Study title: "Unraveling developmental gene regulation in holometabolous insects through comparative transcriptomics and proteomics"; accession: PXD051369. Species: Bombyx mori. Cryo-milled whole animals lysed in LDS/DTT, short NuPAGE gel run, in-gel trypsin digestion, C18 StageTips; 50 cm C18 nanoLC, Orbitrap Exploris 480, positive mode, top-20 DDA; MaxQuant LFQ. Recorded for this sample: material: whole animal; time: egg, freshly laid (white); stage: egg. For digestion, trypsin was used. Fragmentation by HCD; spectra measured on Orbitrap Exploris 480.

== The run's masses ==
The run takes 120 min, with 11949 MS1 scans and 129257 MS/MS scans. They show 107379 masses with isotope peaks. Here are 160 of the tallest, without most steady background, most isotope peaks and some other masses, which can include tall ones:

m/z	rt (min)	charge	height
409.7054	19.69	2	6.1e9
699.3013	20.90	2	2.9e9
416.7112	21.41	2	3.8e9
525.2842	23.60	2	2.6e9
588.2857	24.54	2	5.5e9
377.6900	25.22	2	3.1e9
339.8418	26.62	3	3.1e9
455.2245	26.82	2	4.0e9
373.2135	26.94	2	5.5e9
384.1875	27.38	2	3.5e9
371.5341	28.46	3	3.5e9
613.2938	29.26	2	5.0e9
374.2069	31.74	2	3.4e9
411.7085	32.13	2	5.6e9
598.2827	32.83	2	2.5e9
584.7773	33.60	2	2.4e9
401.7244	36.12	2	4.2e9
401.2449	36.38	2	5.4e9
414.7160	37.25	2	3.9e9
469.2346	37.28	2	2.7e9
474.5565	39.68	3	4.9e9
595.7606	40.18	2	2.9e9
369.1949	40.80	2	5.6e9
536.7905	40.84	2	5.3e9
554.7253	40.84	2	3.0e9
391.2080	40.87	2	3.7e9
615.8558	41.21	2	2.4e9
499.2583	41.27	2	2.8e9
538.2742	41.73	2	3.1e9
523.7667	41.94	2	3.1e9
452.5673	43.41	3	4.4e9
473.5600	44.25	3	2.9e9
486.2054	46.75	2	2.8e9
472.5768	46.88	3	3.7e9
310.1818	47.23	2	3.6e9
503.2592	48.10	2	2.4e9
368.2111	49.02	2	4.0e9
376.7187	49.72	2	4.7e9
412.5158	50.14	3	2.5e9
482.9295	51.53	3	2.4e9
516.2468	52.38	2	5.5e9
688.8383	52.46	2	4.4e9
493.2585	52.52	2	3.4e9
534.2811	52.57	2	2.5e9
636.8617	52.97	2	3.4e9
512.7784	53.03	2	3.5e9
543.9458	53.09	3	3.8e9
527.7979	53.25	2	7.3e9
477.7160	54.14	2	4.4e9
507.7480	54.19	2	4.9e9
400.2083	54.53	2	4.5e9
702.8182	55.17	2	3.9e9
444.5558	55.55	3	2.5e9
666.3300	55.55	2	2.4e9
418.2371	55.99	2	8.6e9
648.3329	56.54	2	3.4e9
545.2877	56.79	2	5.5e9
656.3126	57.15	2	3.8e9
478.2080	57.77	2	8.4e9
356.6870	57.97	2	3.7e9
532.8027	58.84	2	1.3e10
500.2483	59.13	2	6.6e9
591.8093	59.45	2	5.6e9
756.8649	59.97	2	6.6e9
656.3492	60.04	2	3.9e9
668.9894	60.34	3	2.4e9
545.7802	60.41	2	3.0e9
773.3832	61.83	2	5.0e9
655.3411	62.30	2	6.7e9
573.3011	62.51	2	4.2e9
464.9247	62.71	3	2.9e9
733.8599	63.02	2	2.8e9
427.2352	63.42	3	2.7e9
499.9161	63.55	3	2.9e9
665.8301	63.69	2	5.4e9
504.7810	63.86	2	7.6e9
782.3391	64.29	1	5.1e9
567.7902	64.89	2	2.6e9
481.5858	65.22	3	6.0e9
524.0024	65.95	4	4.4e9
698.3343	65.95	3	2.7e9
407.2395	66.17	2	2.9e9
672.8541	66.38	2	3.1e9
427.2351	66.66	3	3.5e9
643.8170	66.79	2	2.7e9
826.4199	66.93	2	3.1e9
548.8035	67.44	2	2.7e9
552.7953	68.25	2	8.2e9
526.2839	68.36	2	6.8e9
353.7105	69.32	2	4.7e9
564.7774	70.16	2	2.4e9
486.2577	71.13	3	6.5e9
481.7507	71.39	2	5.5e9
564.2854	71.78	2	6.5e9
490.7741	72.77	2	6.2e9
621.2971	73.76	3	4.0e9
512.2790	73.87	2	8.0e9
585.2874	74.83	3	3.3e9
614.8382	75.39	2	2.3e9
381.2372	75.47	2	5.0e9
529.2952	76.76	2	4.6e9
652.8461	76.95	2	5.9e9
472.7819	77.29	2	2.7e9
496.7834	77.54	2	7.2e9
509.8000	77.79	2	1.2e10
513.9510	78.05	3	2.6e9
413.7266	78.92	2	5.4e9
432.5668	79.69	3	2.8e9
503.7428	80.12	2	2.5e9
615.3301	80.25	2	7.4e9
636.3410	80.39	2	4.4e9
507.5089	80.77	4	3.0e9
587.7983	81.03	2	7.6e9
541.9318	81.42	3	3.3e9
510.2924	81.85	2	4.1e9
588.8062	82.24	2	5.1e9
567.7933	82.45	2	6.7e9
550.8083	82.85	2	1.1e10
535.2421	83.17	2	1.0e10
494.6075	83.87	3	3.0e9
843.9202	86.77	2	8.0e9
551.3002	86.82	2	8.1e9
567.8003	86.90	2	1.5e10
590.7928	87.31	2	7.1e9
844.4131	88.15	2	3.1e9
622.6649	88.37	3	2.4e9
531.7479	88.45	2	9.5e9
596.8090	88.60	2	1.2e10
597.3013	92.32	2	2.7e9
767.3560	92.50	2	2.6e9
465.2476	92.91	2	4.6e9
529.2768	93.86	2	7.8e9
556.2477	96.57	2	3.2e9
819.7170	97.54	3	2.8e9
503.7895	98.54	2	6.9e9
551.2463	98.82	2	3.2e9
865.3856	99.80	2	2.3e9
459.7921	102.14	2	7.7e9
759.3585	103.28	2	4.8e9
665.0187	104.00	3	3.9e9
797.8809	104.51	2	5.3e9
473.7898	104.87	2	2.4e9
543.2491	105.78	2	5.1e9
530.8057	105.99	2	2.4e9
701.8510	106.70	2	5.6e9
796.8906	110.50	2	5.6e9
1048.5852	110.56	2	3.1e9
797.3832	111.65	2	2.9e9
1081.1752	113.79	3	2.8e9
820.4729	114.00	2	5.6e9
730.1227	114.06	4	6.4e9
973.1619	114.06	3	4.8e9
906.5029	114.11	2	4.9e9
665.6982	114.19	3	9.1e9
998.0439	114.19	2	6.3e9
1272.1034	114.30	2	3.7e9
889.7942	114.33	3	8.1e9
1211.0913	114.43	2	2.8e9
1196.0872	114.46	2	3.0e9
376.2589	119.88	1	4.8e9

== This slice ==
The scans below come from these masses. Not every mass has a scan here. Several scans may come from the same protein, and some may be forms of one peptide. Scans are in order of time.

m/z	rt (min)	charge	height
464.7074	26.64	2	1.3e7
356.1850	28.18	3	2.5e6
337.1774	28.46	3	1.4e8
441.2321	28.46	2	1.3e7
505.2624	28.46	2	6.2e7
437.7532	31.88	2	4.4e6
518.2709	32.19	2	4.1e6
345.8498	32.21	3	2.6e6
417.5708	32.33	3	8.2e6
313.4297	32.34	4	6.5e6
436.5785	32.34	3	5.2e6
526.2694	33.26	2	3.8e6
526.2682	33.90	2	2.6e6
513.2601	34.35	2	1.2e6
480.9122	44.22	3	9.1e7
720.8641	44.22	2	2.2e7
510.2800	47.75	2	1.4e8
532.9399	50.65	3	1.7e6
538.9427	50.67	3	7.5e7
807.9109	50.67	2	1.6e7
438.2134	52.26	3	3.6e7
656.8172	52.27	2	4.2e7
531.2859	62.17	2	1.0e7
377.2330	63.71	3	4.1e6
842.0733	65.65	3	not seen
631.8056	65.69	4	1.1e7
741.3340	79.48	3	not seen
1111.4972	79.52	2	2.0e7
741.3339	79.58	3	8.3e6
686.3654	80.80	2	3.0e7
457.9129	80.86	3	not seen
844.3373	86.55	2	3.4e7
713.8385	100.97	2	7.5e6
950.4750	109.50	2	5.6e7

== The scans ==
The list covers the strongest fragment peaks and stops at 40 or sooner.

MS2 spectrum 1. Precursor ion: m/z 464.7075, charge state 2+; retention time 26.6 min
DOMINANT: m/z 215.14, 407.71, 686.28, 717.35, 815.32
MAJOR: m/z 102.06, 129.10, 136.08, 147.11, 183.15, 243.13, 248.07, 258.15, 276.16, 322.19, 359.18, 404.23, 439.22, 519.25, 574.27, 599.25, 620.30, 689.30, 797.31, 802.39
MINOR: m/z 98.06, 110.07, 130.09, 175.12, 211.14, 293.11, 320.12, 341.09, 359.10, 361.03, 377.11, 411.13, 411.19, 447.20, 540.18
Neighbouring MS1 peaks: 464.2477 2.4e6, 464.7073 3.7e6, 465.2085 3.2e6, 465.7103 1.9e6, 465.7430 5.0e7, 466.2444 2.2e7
Interpreted peaks: imm E = 102.06, y1-H2O = 129.10, y1-NH3 = 130.09, imm Y = 136.08, y1 = 147.11, a2 = 215.14, b2 = 243.13, int(SC[Carbamidomethyl]) = 248.07, y2-H2O = 258.15, y2 = 276.16, int(YE) = 293.11, int(ESC[Carbamidomethyl]-H2O) = 359.10, int(ESC[Carbamidomethyl]) = 377.11, y3 = 439.22, int(ESC[Carbamidomethyl]Y) = 540.18, y4 = 599.25, y5 = 686.28, y6-H2O = 797.31, y6 = 815.32
Assignment: LESC[Carbamidomethyl]YEK (0.99)

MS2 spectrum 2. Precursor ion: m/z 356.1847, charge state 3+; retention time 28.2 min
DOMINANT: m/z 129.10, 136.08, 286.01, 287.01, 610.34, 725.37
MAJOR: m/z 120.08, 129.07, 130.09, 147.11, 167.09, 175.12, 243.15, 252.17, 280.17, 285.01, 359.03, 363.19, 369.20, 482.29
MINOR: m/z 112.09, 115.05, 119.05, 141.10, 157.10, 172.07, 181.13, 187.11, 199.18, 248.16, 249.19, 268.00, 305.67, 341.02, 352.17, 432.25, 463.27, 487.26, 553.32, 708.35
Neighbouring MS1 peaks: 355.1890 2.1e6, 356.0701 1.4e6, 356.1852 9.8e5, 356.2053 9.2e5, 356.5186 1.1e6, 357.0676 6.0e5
Interpreted peaks: imm R-NH3 = 112.09, b2 = 129.07, int(GGG) = 172.07, y1 = 175.12, y5(2+) = 305.67, y2-NH3 = 352.17, y6(2+) = 363.19, y2 = 369.20, y3 = 482.29, y4 = 553.32, y5 = 610.34, y6-NH3 = 708.35, y6 = 725.37
Assignment: AGGGVDGAIH[Carbamidomethyl]R (0.90)

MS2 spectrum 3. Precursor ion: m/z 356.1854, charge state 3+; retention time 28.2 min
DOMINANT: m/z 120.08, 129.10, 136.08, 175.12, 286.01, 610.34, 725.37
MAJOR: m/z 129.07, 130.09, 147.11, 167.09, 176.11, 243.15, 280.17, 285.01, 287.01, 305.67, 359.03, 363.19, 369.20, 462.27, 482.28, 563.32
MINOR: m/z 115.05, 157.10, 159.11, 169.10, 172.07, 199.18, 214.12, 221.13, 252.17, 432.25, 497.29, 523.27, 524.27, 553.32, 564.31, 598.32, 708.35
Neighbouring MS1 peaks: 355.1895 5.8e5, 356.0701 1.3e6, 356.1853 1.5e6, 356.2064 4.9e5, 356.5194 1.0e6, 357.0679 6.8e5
Same precursor as scan 2 and at about the same time. Recurring here: that scan's y1, y2, y3, y4, y5, y5(2+), y6 and y6(2+).
Interpreted peaks: b2 = 129.07, int(GGG) = 172.07, y1 = 175.12, int(GGV) = 214.12, y5(2+) = 305.67, y6(2+) = 363.19, y2 = 369.20, y3 = 482.28, y4 = 553.32, y5 = 610.34, y6-NH3 = 708.35, y6 = 725.37
Assignment: AGGGVDGAIH[Carbamidomethyl]R (0.90)

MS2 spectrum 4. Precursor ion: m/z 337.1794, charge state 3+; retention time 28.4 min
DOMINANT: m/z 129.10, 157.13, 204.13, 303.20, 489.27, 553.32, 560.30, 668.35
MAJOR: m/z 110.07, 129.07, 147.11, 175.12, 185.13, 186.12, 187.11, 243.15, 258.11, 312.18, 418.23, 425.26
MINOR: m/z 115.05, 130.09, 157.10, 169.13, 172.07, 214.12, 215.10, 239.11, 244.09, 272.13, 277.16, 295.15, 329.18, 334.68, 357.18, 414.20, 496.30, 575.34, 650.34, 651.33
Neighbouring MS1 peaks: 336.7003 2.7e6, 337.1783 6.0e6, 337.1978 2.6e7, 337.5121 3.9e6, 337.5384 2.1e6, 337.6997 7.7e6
Against scan 2, the neutral mass is about 57.02 Da lighter. Recurring here: scan 2's b2 and y1. Shifted by that mass, divided by the ion's charge: scan 2's y2 to 312.18, y3 to 425.26, y4 to 496.30, y5 to 553.32, y5(2+) to 277.16.
Interpreted peaks: imm H = 110.07, b2 = 129.07, int(GGG) = 172.07, y1 = 175.12, int(GGV) = 214.12, int(DGA) = 244.09, int(GVD) = 272.13, y5(2+) = 277.16, y2-NH3 = 295.15, y2 = 312.18, y6(2+) = 334.68, int(DGAI) = 357.18, y3 = 425.26, y4 = 496.30, y5 = 553.32, y6-H2O = 650.34, y6 = 668.35
Assignment: AGGGVDGAIHR (0.90)

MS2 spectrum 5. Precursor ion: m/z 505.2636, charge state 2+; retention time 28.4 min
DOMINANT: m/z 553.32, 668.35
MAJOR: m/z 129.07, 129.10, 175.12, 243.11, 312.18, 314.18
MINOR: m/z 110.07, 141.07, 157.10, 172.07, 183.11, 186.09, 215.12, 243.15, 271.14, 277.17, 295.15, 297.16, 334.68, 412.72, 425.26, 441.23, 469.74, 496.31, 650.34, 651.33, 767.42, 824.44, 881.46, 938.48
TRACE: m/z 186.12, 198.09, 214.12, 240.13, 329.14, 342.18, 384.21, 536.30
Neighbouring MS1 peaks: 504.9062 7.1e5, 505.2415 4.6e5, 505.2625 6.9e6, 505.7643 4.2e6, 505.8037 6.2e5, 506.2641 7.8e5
Same neutral mass as scan 4, in a different charge state and at about the same time. Recurring here: that scan's b2, y1, y2, y3, y5, y5(2+), y6 and y6(2+).
Interpreted peaks: imm H = 110.07, b2 = 129.07, int(GV-CO) = 129.10, int(GV) = 157.10, int(GGG) = 172.07, y1 = 175.12, b3 = 186.09, int(GGV) = 214.12, a4 = 215.12, b4 = 243.11, int(GGGV) = 271.14, y5(2+) = 277.17, y2-NH3 = 295.15, y2 = 312.18, a5 = 314.18, int(GGVD) = 329.14, y6(2+) = 334.68, b5 = 342.18, y7(2+) = 384.21, y8(2+) = 412.72, y3 = 425.26, y9(2+) = 441.23, y10(2+) = 469.74, y5-NH3 = 536.30, y5 = 553.32, y6-H2O = 650.34, y6-NH3 = 651.33, y6 = 668.35, y7 = 767.42, y8 = 824.44, y9 = 881.46, y10 = 938.48
Assignment: AGGGVDGAIHR (0.99)

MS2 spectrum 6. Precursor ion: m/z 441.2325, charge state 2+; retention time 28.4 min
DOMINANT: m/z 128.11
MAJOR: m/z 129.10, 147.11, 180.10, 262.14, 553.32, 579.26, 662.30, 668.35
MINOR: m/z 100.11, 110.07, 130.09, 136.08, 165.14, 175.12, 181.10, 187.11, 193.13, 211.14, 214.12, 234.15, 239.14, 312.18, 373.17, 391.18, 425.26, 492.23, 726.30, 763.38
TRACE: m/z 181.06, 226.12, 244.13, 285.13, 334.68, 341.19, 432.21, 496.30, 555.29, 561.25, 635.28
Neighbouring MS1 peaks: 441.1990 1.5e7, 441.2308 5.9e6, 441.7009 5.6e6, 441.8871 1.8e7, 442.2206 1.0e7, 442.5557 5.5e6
Against scan 5, the neutral mass is about 128.06 Da lighter. The two peak together, so the shorter may have broken off the longer in the ion source. The peaks in common include scan 5's y1, y2, y3, y5, y6 and y6(2+). Shifted by that mass: scan 5's b5 to 214.12 (b3 here).
Interpreted peaks: imm H = 110.07, y1 = 175.12, b3 = 214.12, y2 = 312.18, y6(2+) = 334.68, y3 = 425.26, y4 = 496.30, y5 = 553.32, y6 = 668.35
Assignment: GGVDGAIHR (0.99)

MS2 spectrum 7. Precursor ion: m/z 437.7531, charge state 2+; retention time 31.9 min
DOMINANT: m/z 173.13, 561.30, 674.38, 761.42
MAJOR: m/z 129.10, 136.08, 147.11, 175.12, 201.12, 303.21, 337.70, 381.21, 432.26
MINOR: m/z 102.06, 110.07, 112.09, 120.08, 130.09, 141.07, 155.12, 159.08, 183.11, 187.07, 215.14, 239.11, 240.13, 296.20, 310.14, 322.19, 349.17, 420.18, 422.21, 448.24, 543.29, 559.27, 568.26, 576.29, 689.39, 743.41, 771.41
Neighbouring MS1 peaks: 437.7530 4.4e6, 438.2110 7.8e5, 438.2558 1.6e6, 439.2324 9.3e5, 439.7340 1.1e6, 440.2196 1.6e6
Interpreted peaks: imm E = 102.06, imm R-NH3 = 112.09, a2 = 173.13, y1 = 175.12, b2-H2O = 183.11, b2 = 201.12, b3-H2O = 296.20, y2 = 303.21, y5(2+) = 337.70, y6(2+) = 381.21, y3 = 432.26, y4-H2O = 543.29, y4 = 561.30, y5 = 674.38, y6-H2O = 743.41, y6 = 761.42
Assignment: LSLEEKR (0.95)

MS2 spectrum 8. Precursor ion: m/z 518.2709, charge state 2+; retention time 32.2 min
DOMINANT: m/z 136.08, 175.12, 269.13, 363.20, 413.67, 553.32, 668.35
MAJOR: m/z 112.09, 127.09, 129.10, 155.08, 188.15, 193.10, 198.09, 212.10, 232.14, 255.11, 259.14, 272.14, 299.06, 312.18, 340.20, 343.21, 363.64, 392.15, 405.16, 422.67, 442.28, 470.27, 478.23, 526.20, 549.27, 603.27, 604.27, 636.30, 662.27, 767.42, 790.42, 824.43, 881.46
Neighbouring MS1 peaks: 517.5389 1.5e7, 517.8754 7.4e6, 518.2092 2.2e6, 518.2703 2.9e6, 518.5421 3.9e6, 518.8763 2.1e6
Relative to scan 4, the neutral mass is about 26.01 Da heavier. Shared peaks include scan 4's y1, y2, y5 and y6. Moved by the same mass: scan 4's b2 to 155.08.
Interpreted peaks: imm R-NH3 = 112.09, a2 = 127.09, b2 = 155.08, y1 = 175.12, b3 = 212.10, b4 = 269.13, y2 = 312.18, y5 = 553.32, y6 = 668.35, y7 = 767.42, y8 = 824.43, y9 = 881.46
Assignment: [Delta:H(2)C(2)]-AGGGVDGAIHR (0.85)

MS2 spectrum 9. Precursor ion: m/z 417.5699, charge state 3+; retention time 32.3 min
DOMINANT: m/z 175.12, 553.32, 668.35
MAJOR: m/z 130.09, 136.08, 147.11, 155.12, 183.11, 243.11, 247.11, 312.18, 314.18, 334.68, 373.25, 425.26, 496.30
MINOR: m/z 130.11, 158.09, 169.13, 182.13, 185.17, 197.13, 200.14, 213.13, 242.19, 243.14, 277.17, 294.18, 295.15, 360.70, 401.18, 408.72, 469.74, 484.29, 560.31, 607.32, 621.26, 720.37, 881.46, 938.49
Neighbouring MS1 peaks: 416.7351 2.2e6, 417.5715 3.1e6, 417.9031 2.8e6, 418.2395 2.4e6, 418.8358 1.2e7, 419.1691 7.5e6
Compared with scan 4, the neutral mass is about 241.17 Da heavier. The peaks in common include scan 4's y1, y2, y3, y4, y5, y5(2+), y6 and y6(2+).
Interpreted peaks: y1-NH3 = 158.09, y1 = 175.12, int(KA) = 200.14, y3(2+) = 213.13, b2 = 242.19, int(AGGG) = 243.11, y5(2+) = 277.17, y2-NH3 = 295.15, y2 = 312.18, int(KAGG) = 314.18, y6(2+) = 334.68, y3 = 425.26, y10(2+) = 469.74, b6 = 484.29, y4 = 496.30, y5 = 553.32, y12-H2O(2+) = 560.31, y6 = 668.35, y9 = 881.46, y10 = 938.49
Assignment: LKAGGGVDGAIHR (0.99)

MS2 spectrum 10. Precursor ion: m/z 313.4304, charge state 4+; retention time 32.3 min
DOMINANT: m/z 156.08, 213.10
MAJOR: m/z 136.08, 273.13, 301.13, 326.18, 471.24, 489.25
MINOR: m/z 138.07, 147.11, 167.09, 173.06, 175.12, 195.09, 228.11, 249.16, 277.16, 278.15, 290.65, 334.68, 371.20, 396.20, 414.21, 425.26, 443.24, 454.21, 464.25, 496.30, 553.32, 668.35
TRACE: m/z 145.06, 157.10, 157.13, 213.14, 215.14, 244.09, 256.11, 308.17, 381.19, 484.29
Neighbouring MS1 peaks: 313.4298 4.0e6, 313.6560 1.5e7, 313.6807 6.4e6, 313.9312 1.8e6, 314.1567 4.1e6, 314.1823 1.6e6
The same neutral mass as scan 9, in a different charge state and at about the same time. Shared peaks include scan 9's y1, y3, y3(2+), y4, y5, y5(2+), y6 and y6(2+).
Interpreted peaks: y1 = 175.12, y3(2+) = 213.14, y5(2+) = 277.16, y6(2+) = 334.68, y3 = 425.26, b6 = 484.29, y4 = 496.30, y5 = 553.32, y6 = 668.35
Assignment: LKAGGGVDGAIHR (0.90)

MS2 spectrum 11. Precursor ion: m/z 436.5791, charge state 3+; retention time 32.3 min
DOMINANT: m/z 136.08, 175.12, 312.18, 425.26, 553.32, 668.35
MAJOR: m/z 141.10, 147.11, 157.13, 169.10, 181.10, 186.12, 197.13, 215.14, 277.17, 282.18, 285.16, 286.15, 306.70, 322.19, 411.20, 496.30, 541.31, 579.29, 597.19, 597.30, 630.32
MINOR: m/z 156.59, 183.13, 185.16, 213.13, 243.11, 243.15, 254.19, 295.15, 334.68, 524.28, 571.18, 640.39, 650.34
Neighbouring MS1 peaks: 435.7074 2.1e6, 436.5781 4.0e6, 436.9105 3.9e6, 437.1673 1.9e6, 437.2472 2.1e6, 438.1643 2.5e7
Interpreted peaks: b2-H2O(2+) = 141.10, y2(2+) = 156.59, y1 = 175.12, y3(2+) = 213.13, int(AGGG) = 243.11, y5(2+) = 277.17, b2-NH3 = 282.18, y2-NH3 = 295.15, y2 = 312.18, int(AIH) = 322.19, y6(2+) = 334.68, y3 = 425.26, y4 = 496.30, b6-NH3 = 524.28, b6 = 541.31, y5 = 553.32, y6-H2O = 650.34, y6 = 668.35
Assignment: [Carbamidomethyl]-LKAGGGVDGAIHR (0.40); alternatively LK[Carbamidomethyl]AGGGVDGAIHR (0.35)

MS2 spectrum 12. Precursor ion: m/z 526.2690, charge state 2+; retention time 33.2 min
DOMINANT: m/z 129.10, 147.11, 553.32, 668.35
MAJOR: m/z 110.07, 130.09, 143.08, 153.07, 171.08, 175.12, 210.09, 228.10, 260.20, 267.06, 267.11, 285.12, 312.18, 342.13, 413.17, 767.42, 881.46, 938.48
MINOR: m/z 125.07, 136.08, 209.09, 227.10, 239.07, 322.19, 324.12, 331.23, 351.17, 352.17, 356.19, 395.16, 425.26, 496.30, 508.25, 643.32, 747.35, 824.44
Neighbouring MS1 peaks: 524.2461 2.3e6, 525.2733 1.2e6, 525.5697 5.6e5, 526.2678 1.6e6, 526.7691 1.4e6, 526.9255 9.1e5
Against scan 4, the neutral mass is about 42.01 Da heavier. Shared peaks include that scan's y1, y2, y3, y4, y5 and y6. Shifted by that mass: scan 4's b2 to 171.08.
Interpreted peaks: imm H = 110.07, a2 = 143.08, b2-H2O = 153.07, b2 = 171.08, y1 = 175.12, b3-H2O = 210.09, b3 = 228.10, b4-H2O = 267.11, b4 = 285.12, y2 = 312.18, y3 = 425.26, y4 = 496.30, y5 = 553.32, y6 = 668.35, y7 = 767.42, y8 = 824.44, y9 = 881.46, y10 = 938.48
Assignment: [Acetyl]-AGGGVDGAIHR (0.90)

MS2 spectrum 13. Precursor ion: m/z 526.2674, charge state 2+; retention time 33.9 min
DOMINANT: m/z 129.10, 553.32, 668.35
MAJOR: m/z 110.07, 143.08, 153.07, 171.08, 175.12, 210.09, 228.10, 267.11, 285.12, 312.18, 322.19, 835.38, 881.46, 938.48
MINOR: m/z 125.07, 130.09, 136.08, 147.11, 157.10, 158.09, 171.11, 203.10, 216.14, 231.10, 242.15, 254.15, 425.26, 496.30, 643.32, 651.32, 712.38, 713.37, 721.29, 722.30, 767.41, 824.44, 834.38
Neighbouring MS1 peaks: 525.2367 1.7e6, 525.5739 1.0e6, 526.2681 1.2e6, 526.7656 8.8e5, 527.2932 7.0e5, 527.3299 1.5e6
The same precursor as scan 12. Shared peaks include that scan's y3, y4, y5, y6, y7, y8, y9 and y10.
Interpreted peaks: imm H = 110.07, int(GV-CO) = 129.10, a2 = 143.08, b2-H2O = 153.07, int(GV) = 157.10, y1-NH3 = 158.09, b2 = 171.08, y1 = 175.12, b3-H2O = 210.09, b3 = 228.10, int(GAI) = 242.15, b4-H2O = 267.11, b4 = 285.12, y2 = 312.18, int(AIH) = 322.19, y3 = 425.26, y4 = 496.30, y5 = 553.32, y6-NH3 = 651.32, y6 = 668.35, y7 = 767.41, y8 = 824.44, y9 = 881.46, y10 = 938.48
Assignment: [Acetyl]-AGGGVDGAIHR (0.90)

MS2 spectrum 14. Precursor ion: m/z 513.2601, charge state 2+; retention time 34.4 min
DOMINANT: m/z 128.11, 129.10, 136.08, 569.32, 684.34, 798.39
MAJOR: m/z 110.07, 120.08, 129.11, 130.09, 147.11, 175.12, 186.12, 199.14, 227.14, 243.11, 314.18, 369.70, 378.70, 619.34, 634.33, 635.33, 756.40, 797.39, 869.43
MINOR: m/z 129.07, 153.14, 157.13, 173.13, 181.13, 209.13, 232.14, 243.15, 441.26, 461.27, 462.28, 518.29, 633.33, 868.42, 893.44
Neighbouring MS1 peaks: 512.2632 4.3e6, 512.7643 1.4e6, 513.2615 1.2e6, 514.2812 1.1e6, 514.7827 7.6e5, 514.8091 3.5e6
Compared with scan 4, this peptide measures about 15.99 Da heavier. The peaks in common include scan 4's b2 and y1. Shifted by that mass: that scan's y3 to 441.26, y5 to 569.32, y6 to 684.34.
Interpreted peaks: imm H = 110.07, b2 = 129.07, imm R = 129.11, y1 = 175.12, b4 = 243.11, y3 = 441.26, y5 = 569.32, y6 = 684.34
Assignment: AGGGVDGAIH[Oxidation]R (0.75)

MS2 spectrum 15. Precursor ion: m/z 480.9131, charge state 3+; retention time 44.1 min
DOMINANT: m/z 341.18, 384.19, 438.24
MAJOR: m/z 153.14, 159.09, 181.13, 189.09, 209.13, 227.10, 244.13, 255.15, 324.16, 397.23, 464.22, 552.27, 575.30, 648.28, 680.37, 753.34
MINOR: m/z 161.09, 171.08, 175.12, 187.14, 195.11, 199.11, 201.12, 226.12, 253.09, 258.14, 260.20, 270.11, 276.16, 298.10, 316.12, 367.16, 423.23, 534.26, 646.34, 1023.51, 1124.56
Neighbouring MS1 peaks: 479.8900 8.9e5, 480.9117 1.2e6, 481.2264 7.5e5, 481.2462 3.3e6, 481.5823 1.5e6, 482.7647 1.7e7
Interpreted peaks: b2-NH3 = 199.11, y2-H2O = 258.14, y2 = 276.16, y6(2+) = 397.23, y3 = 423.23, y4-H2O = 534.26, y4 = 552.27, b6 = 648.28, y5 = 680.37, y8 = 1023.51, y9 = 1124.56
Assignment: KSTTDDLKEFEK (0.99)

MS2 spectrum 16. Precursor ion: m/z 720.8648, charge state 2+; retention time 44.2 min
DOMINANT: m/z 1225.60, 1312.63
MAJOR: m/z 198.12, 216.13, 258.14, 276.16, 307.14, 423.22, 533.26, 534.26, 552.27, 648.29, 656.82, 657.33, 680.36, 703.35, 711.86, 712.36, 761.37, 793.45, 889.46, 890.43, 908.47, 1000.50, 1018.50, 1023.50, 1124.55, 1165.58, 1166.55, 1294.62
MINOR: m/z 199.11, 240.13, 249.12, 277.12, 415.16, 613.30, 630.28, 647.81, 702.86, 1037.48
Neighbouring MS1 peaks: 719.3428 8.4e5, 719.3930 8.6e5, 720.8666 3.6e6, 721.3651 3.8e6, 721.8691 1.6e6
The same neutral mass as scan 15, at another charge and at about the same time. Recurring here: that scan's b6, y2, y3, y4, y5, y8 and y9.
Interpreted peaks: b2-H2O = 198.12, b2-NH3 = 199.11, b2 = 216.13, int(EF-CO) = 249.12, y2-H2O = 258.14, y2 = 276.16, int(EF) = 277.12, y3 = 423.22, b5 = 533.26, y4-H2O = 534.26, y4 = 552.27, y10(2+) = 613.30, b11(2+) = 647.81, b6 = 648.29, y11(2+) = 656.82, y5 = 680.36, precursor-H2O(2+) = 711.86, precursor-NH3(2+) = 712.36, b7 = 761.37, y6 = 793.45, b8 = 889.46, y7 = 908.47, b9-H2O = 1000.50, b9 = 1018.50, y8 = 1023.50, y9 = 1124.55, b10 = 1165.58, y10 = 1225.60, b11 = 1294.62, y11 = 1312.63
Assignment: KSTTDDLKEFEK (0.99)

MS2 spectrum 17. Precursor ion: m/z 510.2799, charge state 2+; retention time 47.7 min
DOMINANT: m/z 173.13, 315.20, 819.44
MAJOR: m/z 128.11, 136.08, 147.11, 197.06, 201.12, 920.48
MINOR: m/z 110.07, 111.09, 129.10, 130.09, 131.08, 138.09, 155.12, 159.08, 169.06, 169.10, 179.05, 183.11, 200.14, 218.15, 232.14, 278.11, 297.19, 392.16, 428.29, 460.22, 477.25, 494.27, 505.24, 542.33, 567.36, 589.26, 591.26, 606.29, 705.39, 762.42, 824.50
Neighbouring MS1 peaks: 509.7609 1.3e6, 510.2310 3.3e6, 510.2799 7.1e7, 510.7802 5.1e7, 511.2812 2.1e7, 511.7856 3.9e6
Interpreted peaks: y1-H2O = 129.10, y1-NH3 = 130.09, int(TG-CO) = 131.08, imm Y = 136.08, y1 = 147.11, int(TG) = 159.08, int(PA) = 169.10, a2 = 173.13, b2-H2O = 183.11, y2-H2O = 200.14, b2 = 201.12, y2 = 218.15, int(YN) = 278.11, y3-H2O = 297.19, y3 = 315.20, int(GGYN) = 392.16, y4 = 428.29, b5-H2O = 460.22, y5 = 542.33, y6 = 705.39, y7 = 762.42, y8 = 819.44, y9 = 920.48
Assignment: VTGGYNLPAK (0.99)

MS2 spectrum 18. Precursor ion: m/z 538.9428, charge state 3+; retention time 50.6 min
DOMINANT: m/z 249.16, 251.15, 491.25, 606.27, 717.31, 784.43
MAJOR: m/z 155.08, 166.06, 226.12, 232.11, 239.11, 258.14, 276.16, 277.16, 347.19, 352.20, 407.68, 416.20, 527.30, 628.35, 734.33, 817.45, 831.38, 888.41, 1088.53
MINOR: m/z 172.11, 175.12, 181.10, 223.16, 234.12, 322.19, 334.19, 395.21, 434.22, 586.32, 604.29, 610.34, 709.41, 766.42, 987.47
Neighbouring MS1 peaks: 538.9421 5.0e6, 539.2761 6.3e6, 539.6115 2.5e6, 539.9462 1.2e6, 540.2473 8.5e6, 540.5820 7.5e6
Interpreted peaks: int(GP) = 155.08, int(IH-CO) = 223.16, int(PQ) = 226.12, int(HT) = 239.11, a2 = 249.16, int(IH) = 251.15, y2-H2O = 258.14, y2 = 276.16, b2 = 277.16, int(IHT-H2O) = 334.19, y3 = 347.19, int(IHT) = 352.20, int(HTVG) = 395.21, y8-NH3(2+) = 407.68, y8(2+) = 416.20, y4 = 434.22, y5 = 491.25, b4 = 527.30, y12-H2O(2+) = 604.29, y6 = 606.27, b5-H2O = 610.34, b5 = 628.35, b6-H2O = 709.41, y7-NH3 = 717.31, y7 = 734.33, b7-H2O = 766.42, b7 = 784.43, y8 = 831.38, y9 = 888.41, y10 = 987.47, y11 = 1088.53
Assignment: YIIHTVGPQDGSAEK (0.99)

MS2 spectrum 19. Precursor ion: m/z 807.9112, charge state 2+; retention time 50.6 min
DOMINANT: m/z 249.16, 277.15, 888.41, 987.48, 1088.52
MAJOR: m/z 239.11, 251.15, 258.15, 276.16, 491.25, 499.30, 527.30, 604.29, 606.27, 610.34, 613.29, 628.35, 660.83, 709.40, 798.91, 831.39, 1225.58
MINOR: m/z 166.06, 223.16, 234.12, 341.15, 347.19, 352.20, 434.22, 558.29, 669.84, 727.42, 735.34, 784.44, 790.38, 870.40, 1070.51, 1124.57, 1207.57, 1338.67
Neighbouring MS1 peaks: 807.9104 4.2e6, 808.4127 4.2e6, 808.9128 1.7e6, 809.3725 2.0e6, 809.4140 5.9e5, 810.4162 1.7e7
Same neutral mass as scan 18, at another charge and at about the same time. Recurring here: that scan's y3, y4, y5, y6, y8, y9, y10 and y11.
Interpreted peaks: int(IH-CO) = 223.16, int(HT) = 239.11, a2 = 249.16, int(IH) = 251.15, y2-H2O = 258.15, y2 = 276.16, b2 = 277.15, int(PQD) = 341.15, y3 = 347.19, int(IHT) = 352.20, y4 = 434.22, y5 = 491.25, a4 = 499.30, b4 = 527.30, y12-H2O(2+) = 604.29, y6 = 606.27, b5-H2O = 610.34, y12(2+) = 613.29, b5 = 628.35, y13-H2O(2+) = 660.83, y13(2+) = 669.84, b6-H2O = 709.40, b6 = 727.42, b7 = 784.44, precursor-H2O(2+) = 798.91, y8 = 831.39, y9-H2O = 870.40, y9 = 888.41, y10 = 987.48, y11-H2O = 1070.51, y11 = 1088.52, b10 = 1124.57, y12-H2O = 1207.57, y12 = 1225.58, y13 = 1338.67
Assignment: YIIHTVGPQDGSAEK (0.99)

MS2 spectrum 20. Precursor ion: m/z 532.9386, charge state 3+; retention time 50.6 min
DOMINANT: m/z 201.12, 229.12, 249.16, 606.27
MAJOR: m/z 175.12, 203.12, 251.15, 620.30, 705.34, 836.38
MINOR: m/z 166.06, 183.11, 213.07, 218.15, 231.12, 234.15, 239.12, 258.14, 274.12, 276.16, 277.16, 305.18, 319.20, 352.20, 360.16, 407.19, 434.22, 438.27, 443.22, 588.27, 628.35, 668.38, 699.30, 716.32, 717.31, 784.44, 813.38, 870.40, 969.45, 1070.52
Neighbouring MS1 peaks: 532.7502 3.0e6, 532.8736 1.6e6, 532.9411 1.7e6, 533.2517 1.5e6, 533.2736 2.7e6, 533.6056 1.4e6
Compared with scan 18, this peptide measures about 18.01 Da lighter. The peaks in common include that scan's b2, b5, b7, y2 and y4. Moved by the same mass, divided by the ion's charge: scan 18's y6 to 588.27, y7 to 716.32, y8 to 813.38, y8(2+) to 407.19, y9 to 870.40.
Interpreted peaks: a2 = 249.16, y2-H2O = 258.14, y2 = 276.16, b2 = 277.16, int(IHT) = 352.20, y8(2+) = 407.19, y4 = 434.22, y6 = 588.27, b5 = 628.35, y7-NH3 = 699.30, y7 = 716.32, b7 = 784.44, y8 = 813.38, y9 = 870.40, y10 = 969.45, y11 = 1070.52
Assignment: YIIHTVGPQD[Dehydrated]GSAEK (0.65); alternatively YIIHTVGPQDGS[Dehydrated]AEK (0.05)

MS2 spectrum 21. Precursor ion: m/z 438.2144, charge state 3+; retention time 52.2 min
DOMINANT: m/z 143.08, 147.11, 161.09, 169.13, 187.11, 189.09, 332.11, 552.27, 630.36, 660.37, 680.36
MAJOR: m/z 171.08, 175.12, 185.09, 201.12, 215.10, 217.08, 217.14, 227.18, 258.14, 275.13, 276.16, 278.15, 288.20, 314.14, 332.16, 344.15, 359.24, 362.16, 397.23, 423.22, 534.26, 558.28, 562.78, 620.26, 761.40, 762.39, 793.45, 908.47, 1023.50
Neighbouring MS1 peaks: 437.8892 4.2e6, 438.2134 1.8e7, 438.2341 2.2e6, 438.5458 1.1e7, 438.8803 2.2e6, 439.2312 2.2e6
Against scan 16, this peptide measures about 128.09 Da lighter. The peaks in common include scan 16's y2, y3, y4, y5, y6, y7 and y8.
Interpreted peaks: y1 = 147.11, a2 = 161.09, b2-H2O = 171.08, b2 = 189.09, int(TD) = 217.08, y2-H2O = 258.14, y2 = 276.16, int(TDD) = 332.11, int(DDL) = 344.15, y6(2+) = 397.23, y3 = 423.22, y4-H2O = 534.26, y4 = 552.27, y9(2+) = 562.78, y5 = 680.36, y6 = 793.45, y7 = 908.47, y8 = 1023.50
Assignment: STTDDLKEFEK (0.99)

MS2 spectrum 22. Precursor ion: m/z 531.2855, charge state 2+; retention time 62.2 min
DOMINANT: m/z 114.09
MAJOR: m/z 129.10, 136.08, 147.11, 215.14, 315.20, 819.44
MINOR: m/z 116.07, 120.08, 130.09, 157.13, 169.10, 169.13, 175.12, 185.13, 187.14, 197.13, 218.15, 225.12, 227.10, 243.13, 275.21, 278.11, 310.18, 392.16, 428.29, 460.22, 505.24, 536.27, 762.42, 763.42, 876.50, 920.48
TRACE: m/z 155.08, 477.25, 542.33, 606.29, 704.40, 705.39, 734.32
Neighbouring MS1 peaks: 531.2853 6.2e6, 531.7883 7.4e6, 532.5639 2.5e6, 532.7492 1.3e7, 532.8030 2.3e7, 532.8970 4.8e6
Compared with scan 17, the neutral mass is about 42.01 Da heavier. The peaks in common include that scan's y2, y3, y4, y5, y6, y7, y8 and y9. Moved by the same mass: that scan's b2 to 243.13.
Interpreted peaks: a1 = 114.09, y1-H2O = 129.10, y1-NH3 = 130.09, imm Y = 136.08, y1 = 147.11, int(PA) = 169.10, a2 = 215.14, y2 = 218.15, b2-H2O = 225.12, b2 = 243.13, int(YN) = 278.11, y3 = 315.20, int(GGYN) = 392.16, y4 = 428.29, y5 = 542.33, y6 = 705.39, y7 = 762.42, y8 = 819.44, y9 = 920.48
Assignment: [Acetyl]-VTGGYNLPAK (0.90)

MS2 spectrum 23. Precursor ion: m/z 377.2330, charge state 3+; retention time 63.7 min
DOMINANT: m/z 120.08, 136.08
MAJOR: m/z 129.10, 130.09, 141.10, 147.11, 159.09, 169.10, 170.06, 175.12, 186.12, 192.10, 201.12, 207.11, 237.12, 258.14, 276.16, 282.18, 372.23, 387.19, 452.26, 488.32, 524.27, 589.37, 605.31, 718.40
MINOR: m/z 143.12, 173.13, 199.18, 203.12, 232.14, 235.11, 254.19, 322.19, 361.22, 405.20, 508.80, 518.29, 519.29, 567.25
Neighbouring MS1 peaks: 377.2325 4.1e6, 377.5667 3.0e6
Interpreted peaks: y1-H2O = 129.10, y1-NH3 = 130.09, y1 = 147.11, a2 = 199.18, b4-H2O(2+) = 254.19, y2-H2O = 258.14, y2 = 276.16, y3-H2O = 387.19, y3 = 405.20, y7(2+) = 452.26, y8(2+) = 508.80, y4 = 518.29, y5 = 605.31, y6 = 718.40
Assignment: ILK[Carbamidomethyl]LSLEEK (0.90)

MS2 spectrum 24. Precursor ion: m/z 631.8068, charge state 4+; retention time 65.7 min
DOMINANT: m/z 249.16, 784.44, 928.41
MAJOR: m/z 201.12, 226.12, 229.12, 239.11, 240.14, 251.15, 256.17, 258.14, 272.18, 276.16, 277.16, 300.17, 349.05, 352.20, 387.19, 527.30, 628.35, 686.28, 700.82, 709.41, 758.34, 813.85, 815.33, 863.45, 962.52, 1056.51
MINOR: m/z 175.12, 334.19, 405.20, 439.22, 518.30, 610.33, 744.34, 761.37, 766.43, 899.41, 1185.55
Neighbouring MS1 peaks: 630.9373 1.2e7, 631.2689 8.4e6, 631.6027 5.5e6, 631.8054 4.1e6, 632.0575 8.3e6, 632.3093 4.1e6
Against scan 19, this peptide measures about 909.39 Da heavier. The peaks in common include that scan's b2, b4, b5, b7 and y2.
Interpreted peaks: int(TV) = 201.12, int(PQ) = 226.12, int(HT) = 239.11, a2 = 249.16, int(IH) = 251.15, y2-H2O = 258.14, y2 = 276.16, b2 = 277.16, int(IHT-H2O) = 334.19, int(IHT) = 352.20, y3 = 439.22, b4 = 527.30, b5-H2O = 610.33, b5 = 628.35, y5 = 686.28, y12(2+) = 700.82, b6-H2O = 709.41, y13(2+) = 758.34, b7-H2O = 766.43, b7 = 784.44, y14-NH3(2+) = 813.85, y6 = 815.33, y16(2+) = 899.41, y7 = 928.41, y8 = 1056.51, y9 = 1185.55
Assignment: YIIHTVGPQDGSAEKLESC[Carbamidomethyl]YEK (0.99)

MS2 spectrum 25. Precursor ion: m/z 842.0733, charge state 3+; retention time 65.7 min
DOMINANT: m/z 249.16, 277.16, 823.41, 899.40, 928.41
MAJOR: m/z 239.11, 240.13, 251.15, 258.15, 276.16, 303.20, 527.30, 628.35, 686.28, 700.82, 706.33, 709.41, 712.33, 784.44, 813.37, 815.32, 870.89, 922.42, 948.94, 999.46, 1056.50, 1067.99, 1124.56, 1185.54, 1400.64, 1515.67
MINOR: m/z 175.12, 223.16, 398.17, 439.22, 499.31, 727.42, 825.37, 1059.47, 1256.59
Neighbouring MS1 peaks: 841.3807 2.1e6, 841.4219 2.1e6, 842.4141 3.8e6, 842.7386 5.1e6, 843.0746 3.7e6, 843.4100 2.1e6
The same neutral mass as scan 24, in a different charge state and at about the same time. Recurring here: that scan's y3, y5, y6, y7, y8, y9, y12(2+) and y16(2+).
Interpreted peaks: int(IH-CO) = 223.16, int(HT) = 239.11, a2 = 249.16, int(IH) = 251.15, y2-H2O = 258.15, y2 = 276.16, b2 = 277.16, int(GPQD) = 398.17, y3 = 439.22, a4 = 499.31, b4 = 527.30, b5 = 628.35, y5 = 686.28, y12(2+) = 700.82, b6-H2O = 709.41, y19(3+) = 712.33, b6 = 727.42, b7 = 784.44, y14-H2O(2+) = 813.37, y6 = 815.32, y15(2+) = 870.89, y16(2+) = 899.40, y7 = 928.41, y17(2+) = 948.94, y18(2+) = 999.46, y8 = 1056.50, y19-NH3(2+) = 1059.47, y19(2+) = 1067.99, b10 = 1124.56, y9 = 1185.54, y10 = 1256.59, y12 = 1400.64, y13 = 1515.67
Assignment: YIIHTVGPQDGSAEKLESC[Carbamidomethyl]YEK (0.99)

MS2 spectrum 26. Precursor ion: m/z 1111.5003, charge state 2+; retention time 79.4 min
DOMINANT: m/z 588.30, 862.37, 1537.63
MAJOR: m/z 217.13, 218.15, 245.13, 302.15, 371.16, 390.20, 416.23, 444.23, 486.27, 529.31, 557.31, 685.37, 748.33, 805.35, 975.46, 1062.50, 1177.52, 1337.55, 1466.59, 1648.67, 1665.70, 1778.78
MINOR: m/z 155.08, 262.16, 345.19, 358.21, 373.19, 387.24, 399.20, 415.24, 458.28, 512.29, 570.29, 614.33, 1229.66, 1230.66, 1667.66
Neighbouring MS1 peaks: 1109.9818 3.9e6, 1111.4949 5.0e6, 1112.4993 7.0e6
Interpreted peaks: int(GP) = 155.08, int(PF-CO) = 217.13, y2 = 218.15, int(PF) = 245.13, int(GPF) = 302.15, int(PFL) = 358.21, int(PTGD) = 371.16, int(AGPF) = 373.19, y4 = 390.20, int(GPFL) = 415.24, a5 = 416.23, b5 = 444.23, int(PFLQ) = 486.27, a6 = 529.31, b6 = 557.31, y6-H2O = 570.29, y6 = 588.30, b7 = 685.37, y7 = 748.33, y8 = 805.35, y9 = 862.37, y10 = 975.46, y11 = 1062.50, y12 = 1177.52, y13 = 1337.55, y14 = 1466.59, y15 = 1537.63, y16-NH3 = 1648.67, y16 = 1665.70, y17 = 1778.78
Assignment: AAGPFLQAEC[Carbamidomethyl]DSIGGC[Carbamidomethyl]PTGDAK (0.99)

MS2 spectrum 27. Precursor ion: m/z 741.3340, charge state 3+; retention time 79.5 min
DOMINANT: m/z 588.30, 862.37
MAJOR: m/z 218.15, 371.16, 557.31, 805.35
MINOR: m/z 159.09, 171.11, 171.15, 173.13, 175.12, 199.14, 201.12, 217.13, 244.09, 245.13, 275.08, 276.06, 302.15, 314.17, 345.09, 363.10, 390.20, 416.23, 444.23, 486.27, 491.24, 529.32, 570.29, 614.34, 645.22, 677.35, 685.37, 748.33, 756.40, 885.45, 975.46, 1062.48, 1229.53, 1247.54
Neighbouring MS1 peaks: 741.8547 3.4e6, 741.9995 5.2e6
The same neutral mass as scan 26, in a different charge state and at about the same time. Shared peaks include that scan's y2, y4, y6, y7, y8, y9, y10 and y11.
Interpreted peaks: int(IG) = 171.11, y2-NH3 = 201.12, int(PF-CO) = 217.13, y2 = 218.15, int(GDA) = 244.09, int(PF) = 245.13, int(GGC[Carbamidomethyl]) = 275.08, int(C[Carbamidomethyl]D) = 276.06, int(GPF) = 302.15, int(C[Carbamidomethyl]DS-H2O) = 345.09, int(C[Carbamidomethyl]DS) = 363.10, int(PTGD) = 371.16, y4 = 390.20, a5 = 416.23, b5 = 444.23, int(PFLQ) = 486.27, y5 = 491.24, a6 = 529.32, b6 = 557.31, y6-H2O = 570.29, y6 = 588.30, b7 = 685.37, y7 = 748.33, b8 = 756.40, y8 = 805.35, y9 = 862.37, b9 = 885.45, y10 = 975.46, y11 = 1062.48, b12-H2O = 1229.53, b12 = 1247.54
Assignment: AAGPFLQAEC[Carbamidomethyl]DSIGGC[Carbamidomethyl]PTGDAK (0.99)

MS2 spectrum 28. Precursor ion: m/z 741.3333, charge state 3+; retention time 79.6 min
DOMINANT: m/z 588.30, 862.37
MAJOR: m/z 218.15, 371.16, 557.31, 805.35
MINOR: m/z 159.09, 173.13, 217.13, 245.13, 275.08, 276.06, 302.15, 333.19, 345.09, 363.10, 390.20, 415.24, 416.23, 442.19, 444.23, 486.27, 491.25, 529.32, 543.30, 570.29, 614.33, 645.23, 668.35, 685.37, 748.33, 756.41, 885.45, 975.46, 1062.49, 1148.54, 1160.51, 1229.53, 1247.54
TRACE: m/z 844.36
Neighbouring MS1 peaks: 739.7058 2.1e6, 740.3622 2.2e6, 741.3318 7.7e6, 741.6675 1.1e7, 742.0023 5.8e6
The same precursor as scan 27 and at about the same time. Recurring here: scan 27's y4, y5, y6, y7, y8, y9, y10 and y11.
Interpreted peaks: int(PF-CO) = 217.13, y2 = 218.15, int(PF) = 245.13, int(GGC[Carbamidomethyl]) = 275.08, int(C[Carbamidomethyl]D) = 276.06, int(GPF) = 302.15, int(C[Carbamidomethyl]DS-H2O) = 345.09, int(C[Carbamidomethyl]DS) = 363.10, int(PTGD) = 371.16, y4 = 390.20, int(GPFL) = 415.24, a5 = 416.23, b5 = 444.23, int(PFLQ) = 486.27, y5 = 491.25, a6 = 529.32, b6 = 557.31, y6-H2O = 570.29, y6 = 588.30, b7-NH3 = 668.35, b7 = 685.37, y7 = 748.33, b8 = 756.41, y8 = 805.35, y9-H2O = 844.36, y9 = 862.37, b9 = 885.45, y10 = 975.46, y11 = 1062.49, b11 = 1160.51, b12-H2O = 1229.53, b12 = 1247.54
Assignment: AAGPFLQAEC[Carbamidomethyl]DSIGGC[Carbamidomethyl]PTGDAK (0.99)

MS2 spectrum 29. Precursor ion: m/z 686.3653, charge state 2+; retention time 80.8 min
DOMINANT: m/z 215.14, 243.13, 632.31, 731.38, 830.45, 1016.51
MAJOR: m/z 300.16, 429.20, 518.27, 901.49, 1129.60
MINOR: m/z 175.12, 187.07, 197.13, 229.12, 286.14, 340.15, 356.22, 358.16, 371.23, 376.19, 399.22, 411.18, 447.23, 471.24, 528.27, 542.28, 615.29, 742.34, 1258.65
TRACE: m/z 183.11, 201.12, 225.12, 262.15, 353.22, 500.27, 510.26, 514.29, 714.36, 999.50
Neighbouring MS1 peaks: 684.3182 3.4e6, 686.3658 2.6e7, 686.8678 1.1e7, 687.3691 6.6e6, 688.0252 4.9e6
Interpreted peaks: y1 = 175.12, int(DA) = 187.07, int(ID-CO) = 201.12, a2 = 215.14, b2-H2O = 225.12, int(ID) = 229.12, b2 = 243.13, y2 = 262.15, int(DAV) = 286.14, int(IDA) = 300.16, int(EID-H2O) = 340.15, b3 = 356.22, int(EID) = 358.16, y3 = 376.19, int(IDAV) = 399.22, int(EIDA) = 429.20, y4 = 447.23, b4 = 471.24, a5 = 514.29, y5 = 518.27, b5 = 542.28, y6-NH3 = 615.29, y6 = 632.31, y7-NH3 = 714.36, y7 = 731.38, y8 = 830.45, y9 = 901.49, y10 = 1016.51, y11 = 1129.60, y12 = 1258.65
Assignment: LEIDAVVNAANSR (0.99)

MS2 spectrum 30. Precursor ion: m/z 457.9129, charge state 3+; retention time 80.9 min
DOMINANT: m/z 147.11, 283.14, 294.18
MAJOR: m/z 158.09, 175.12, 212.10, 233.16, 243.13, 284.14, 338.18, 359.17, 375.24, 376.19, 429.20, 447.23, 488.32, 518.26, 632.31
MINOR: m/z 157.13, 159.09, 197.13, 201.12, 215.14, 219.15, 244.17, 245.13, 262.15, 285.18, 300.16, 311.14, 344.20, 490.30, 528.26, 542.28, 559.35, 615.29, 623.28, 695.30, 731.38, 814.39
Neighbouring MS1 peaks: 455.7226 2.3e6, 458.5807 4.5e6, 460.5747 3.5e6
Same neutral mass as scan 29, in a different charge state and at about the same time. The peaks in common include scan 29's b5, y1, y2, y3, y4, y5, y6 and y7.
Interpreted peaks: y1-NH3 = 158.09, y1 = 175.12, a2 = 215.14, b2 = 243.13, y2-NH3 = 245.13, y2 = 262.15, int(IDA) = 300.16, y3-NH3 = 359.17, y3 = 376.19, int(EIDA) = 429.20, y4 = 447.23, y5 = 518.26, b5 = 542.28, y6-NH3 = 615.29, y6 = 632.31, y7 = 731.38
Assignment: LEIDAVVNAANSR (0.99)

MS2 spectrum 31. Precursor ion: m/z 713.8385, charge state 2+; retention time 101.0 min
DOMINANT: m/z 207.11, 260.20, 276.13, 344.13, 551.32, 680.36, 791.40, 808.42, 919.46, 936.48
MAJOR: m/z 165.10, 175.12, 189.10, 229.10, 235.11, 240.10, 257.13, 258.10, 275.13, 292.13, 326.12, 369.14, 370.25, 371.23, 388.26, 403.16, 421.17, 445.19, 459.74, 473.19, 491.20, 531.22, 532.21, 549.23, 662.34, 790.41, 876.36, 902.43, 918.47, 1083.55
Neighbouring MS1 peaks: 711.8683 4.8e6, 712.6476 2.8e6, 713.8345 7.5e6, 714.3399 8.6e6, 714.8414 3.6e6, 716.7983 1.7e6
Interpreted peaks: int(SF-CO) = 207.11, a2 = 229.10, int(SF) = 235.11, int(QQ) = 257.13, y2 = 260.20, int(FQ) = 276.13, int(YQ) = 292.13, b3-H2O = 326.12, b3 = 344.13, y3-H2O = 370.25, y3-NH3 = 371.23, y3 = 388.26, int(QEY) = 421.17, y7-H2O(2+) = 459.74, b4-H2O = 473.19, b4 = 491.20, int(QQEY) = 549.23, y4 = 551.32, y5 = 680.36, y6-H2O = 790.41, y6-NH3 = 791.40, y6 = 808.42, b7 = 876.36, y7-H2O = 918.47, y7-NH3 = 919.46, y7 = 936.48, y8 = 1083.55
Assignment: C[Pyro-carbamidomethyl]LSFQQEYQIK (0.70)

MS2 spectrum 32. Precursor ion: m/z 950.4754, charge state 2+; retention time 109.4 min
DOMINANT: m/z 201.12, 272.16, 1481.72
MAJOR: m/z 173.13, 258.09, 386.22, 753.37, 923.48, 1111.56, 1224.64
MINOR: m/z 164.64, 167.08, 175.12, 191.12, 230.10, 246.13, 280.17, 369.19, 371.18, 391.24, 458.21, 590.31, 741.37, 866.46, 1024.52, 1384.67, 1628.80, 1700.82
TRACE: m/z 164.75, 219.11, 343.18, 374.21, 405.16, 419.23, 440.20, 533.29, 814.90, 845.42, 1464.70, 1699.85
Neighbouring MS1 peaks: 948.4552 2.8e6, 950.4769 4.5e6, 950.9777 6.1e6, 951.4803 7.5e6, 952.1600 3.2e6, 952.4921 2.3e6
Interpreted peaks: a2 = 173.13, y1 = 175.12, int(AF-CO) = 191.12, b2 = 201.12, int(AF) = 219.11, int(PC[Carbamidomethyl]-CO) = 230.10, int(PC[Carbamidomethyl]) = 258.09, b3 = 272.16, y3-NH3 = 369.19, int(PC[Carbamidomethyl]I) = 371.18, y3 = 386.22, a4 = 391.24, int(FPC[Carbamidomethyl]) = 405.16, b4 = 419.23, int(PC[Carbamidomethyl]IS) = 458.21, y4 = 533.29, y5 = 590.31, y13(2+) = 741.37, y6 = 753.37, y14(2+) = 814.90, y7 = 866.46, y8 = 923.48, y9 = 1024.52, y10 = 1111.56, y11 = 1224.64, y12 = 1384.67, y13-NH3 = 1464.70, y13 = 1481.72, y14 = 1628.80
Assignment: SIAFPC[Carbamidomethyl]ISTGIYGFPNR (0.99)

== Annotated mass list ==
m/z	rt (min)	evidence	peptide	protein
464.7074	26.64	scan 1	LESC[Carbamidomethyl]YEK	LRP16 protein (Q1HPZ5)
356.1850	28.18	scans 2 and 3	AGGGVDGAIH[Carbamidomethyl]R	LRP16 protein (Q1HPZ5)
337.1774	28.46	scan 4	AGGGVDGAIHR	LRP16 protein (Q1HPZ5)
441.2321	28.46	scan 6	GGVDGAIHR	LRP16 protein (Q1HPZ5)
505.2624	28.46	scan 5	AGGGVDGAIHR	LRP16 protein (Q1HPZ5)
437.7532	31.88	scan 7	LSLEEKR	LRP16 protein (Q1HPZ5)
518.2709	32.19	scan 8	[Delta:H(2)C(2)]-AGGGVDGAIHR	LRP16 protein (Q1HPZ5)
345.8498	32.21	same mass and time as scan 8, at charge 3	[Delta:H(2)C(2)]-AGGGVDGAIHR	LRP16 protein (Q1HPZ5)
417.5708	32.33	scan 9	LKAGGGVDGAIHR	LRP16 protein (Q1HPZ5)
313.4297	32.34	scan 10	LKAGGGVDGAIHR	LRP16 protein (Q1HPZ5)
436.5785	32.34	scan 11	[Carbamidomethyl]-LKAGGGVDGAIHR (only a guess)	LRP16 protein (Q1HPZ5), if the peptide is right
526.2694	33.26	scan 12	[Acetyl]-AGGGVDGAIHR	LRP16 protein (Q1HPZ5)
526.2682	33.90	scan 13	[Acetyl]-AGGGVDGAIHR	LRP16 protein (Q1HPZ5)
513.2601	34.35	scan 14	AGGGVDGAIH[Oxidation]R (uncertain)	LRP16 protein (Q1HPZ5), if the peptide is right
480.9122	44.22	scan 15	KSTTDDLKEFEK	LRP16 protein (Q1HPZ5)
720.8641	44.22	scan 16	KSTTDDLKEFEK	LRP16 protein (Q1HPZ5)
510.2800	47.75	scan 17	VTGGYNLPAK	LRP16 protein (Q1HPZ5)
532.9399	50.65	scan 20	YIIHTVGPQD[Dehydrated]GSAEK (uncertain)	LRP16 protein (Q1HPZ5), if the peptide is right
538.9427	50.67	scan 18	YIIHTVGPQDGSAEK	LRP16 protein (Q1HPZ5)
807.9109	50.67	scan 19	YIIHTVGPQDGSAEK	LRP16 protein (Q1HPZ5)
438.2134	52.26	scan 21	STTDDLKEFEK	LRP16 protein (Q1HPZ5)
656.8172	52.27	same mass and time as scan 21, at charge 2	STTDDLKEFEK	LRP16 protein (Q1HPZ5)
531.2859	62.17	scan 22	[Acetyl]-VTGGYNLPAK	LRP16 protein (Q1HPZ5)
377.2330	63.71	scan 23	ILK[Carbamidomethyl]LSLEEK	LRP16 protein (Q1HPZ5)
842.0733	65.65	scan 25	YIIHTVGPQDGSAEKLESC[Carbamidomethyl]YEK	LRP16 protein (Q1HPZ5)
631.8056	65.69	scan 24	YIIHTVGPQDGSAEKLESC[Carbamidomethyl]YEK	LRP16 protein (Q1HPZ5)
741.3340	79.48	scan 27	AAGPFLQAEC[Carbamidomethyl]DSIGGC[Carbamidomethyl]PTGDAK	LRP16 protein (Q1HPZ5)
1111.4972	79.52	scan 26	AAGPFLQAEC[Carbamidomethyl]DSIGGC[Carbamidomethyl]PTGDAK	LRP16 protein (Q1HPZ5)
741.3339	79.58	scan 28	AAGPFLQAEC[Carbamidomethyl]DSIGGC[Carbamidomethyl]PTGDAK	LRP16 protein (Q1HPZ5)
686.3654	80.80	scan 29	LEIDAVVNAANSR	LRP16 protein (Q1HPZ5)
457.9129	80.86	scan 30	LEIDAVVNAANSR	LRP16 protein (Q1HPZ5)
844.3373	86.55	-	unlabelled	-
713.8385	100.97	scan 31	C[Pyro-carbamidomethyl]LSFQQEYQIK (uncertain)	LRP16 protein (Q1HPZ5), if the peptide is right
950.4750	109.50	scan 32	SIAFPC[Carbamidomethyl]ISTGIYGFPNR	LRP16 protein (Q1HPZ5)

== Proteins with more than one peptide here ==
- Scans 1, 2, 3, 4, 5, 6, 7, 8, 9, 10, 12, 13, 15, 16, 17, 18, 19, 21, 22, 23, 24, 25, 26, 27, 28, 29, 30 and 32: 14 peptides of LRP16 protein (732954, Q1HPZ5). These scans cover residues 45-54, 85-96, 121-200 and 212-228 of its 275 residues. Scans 11, 14, 20 and 31 may belong here too.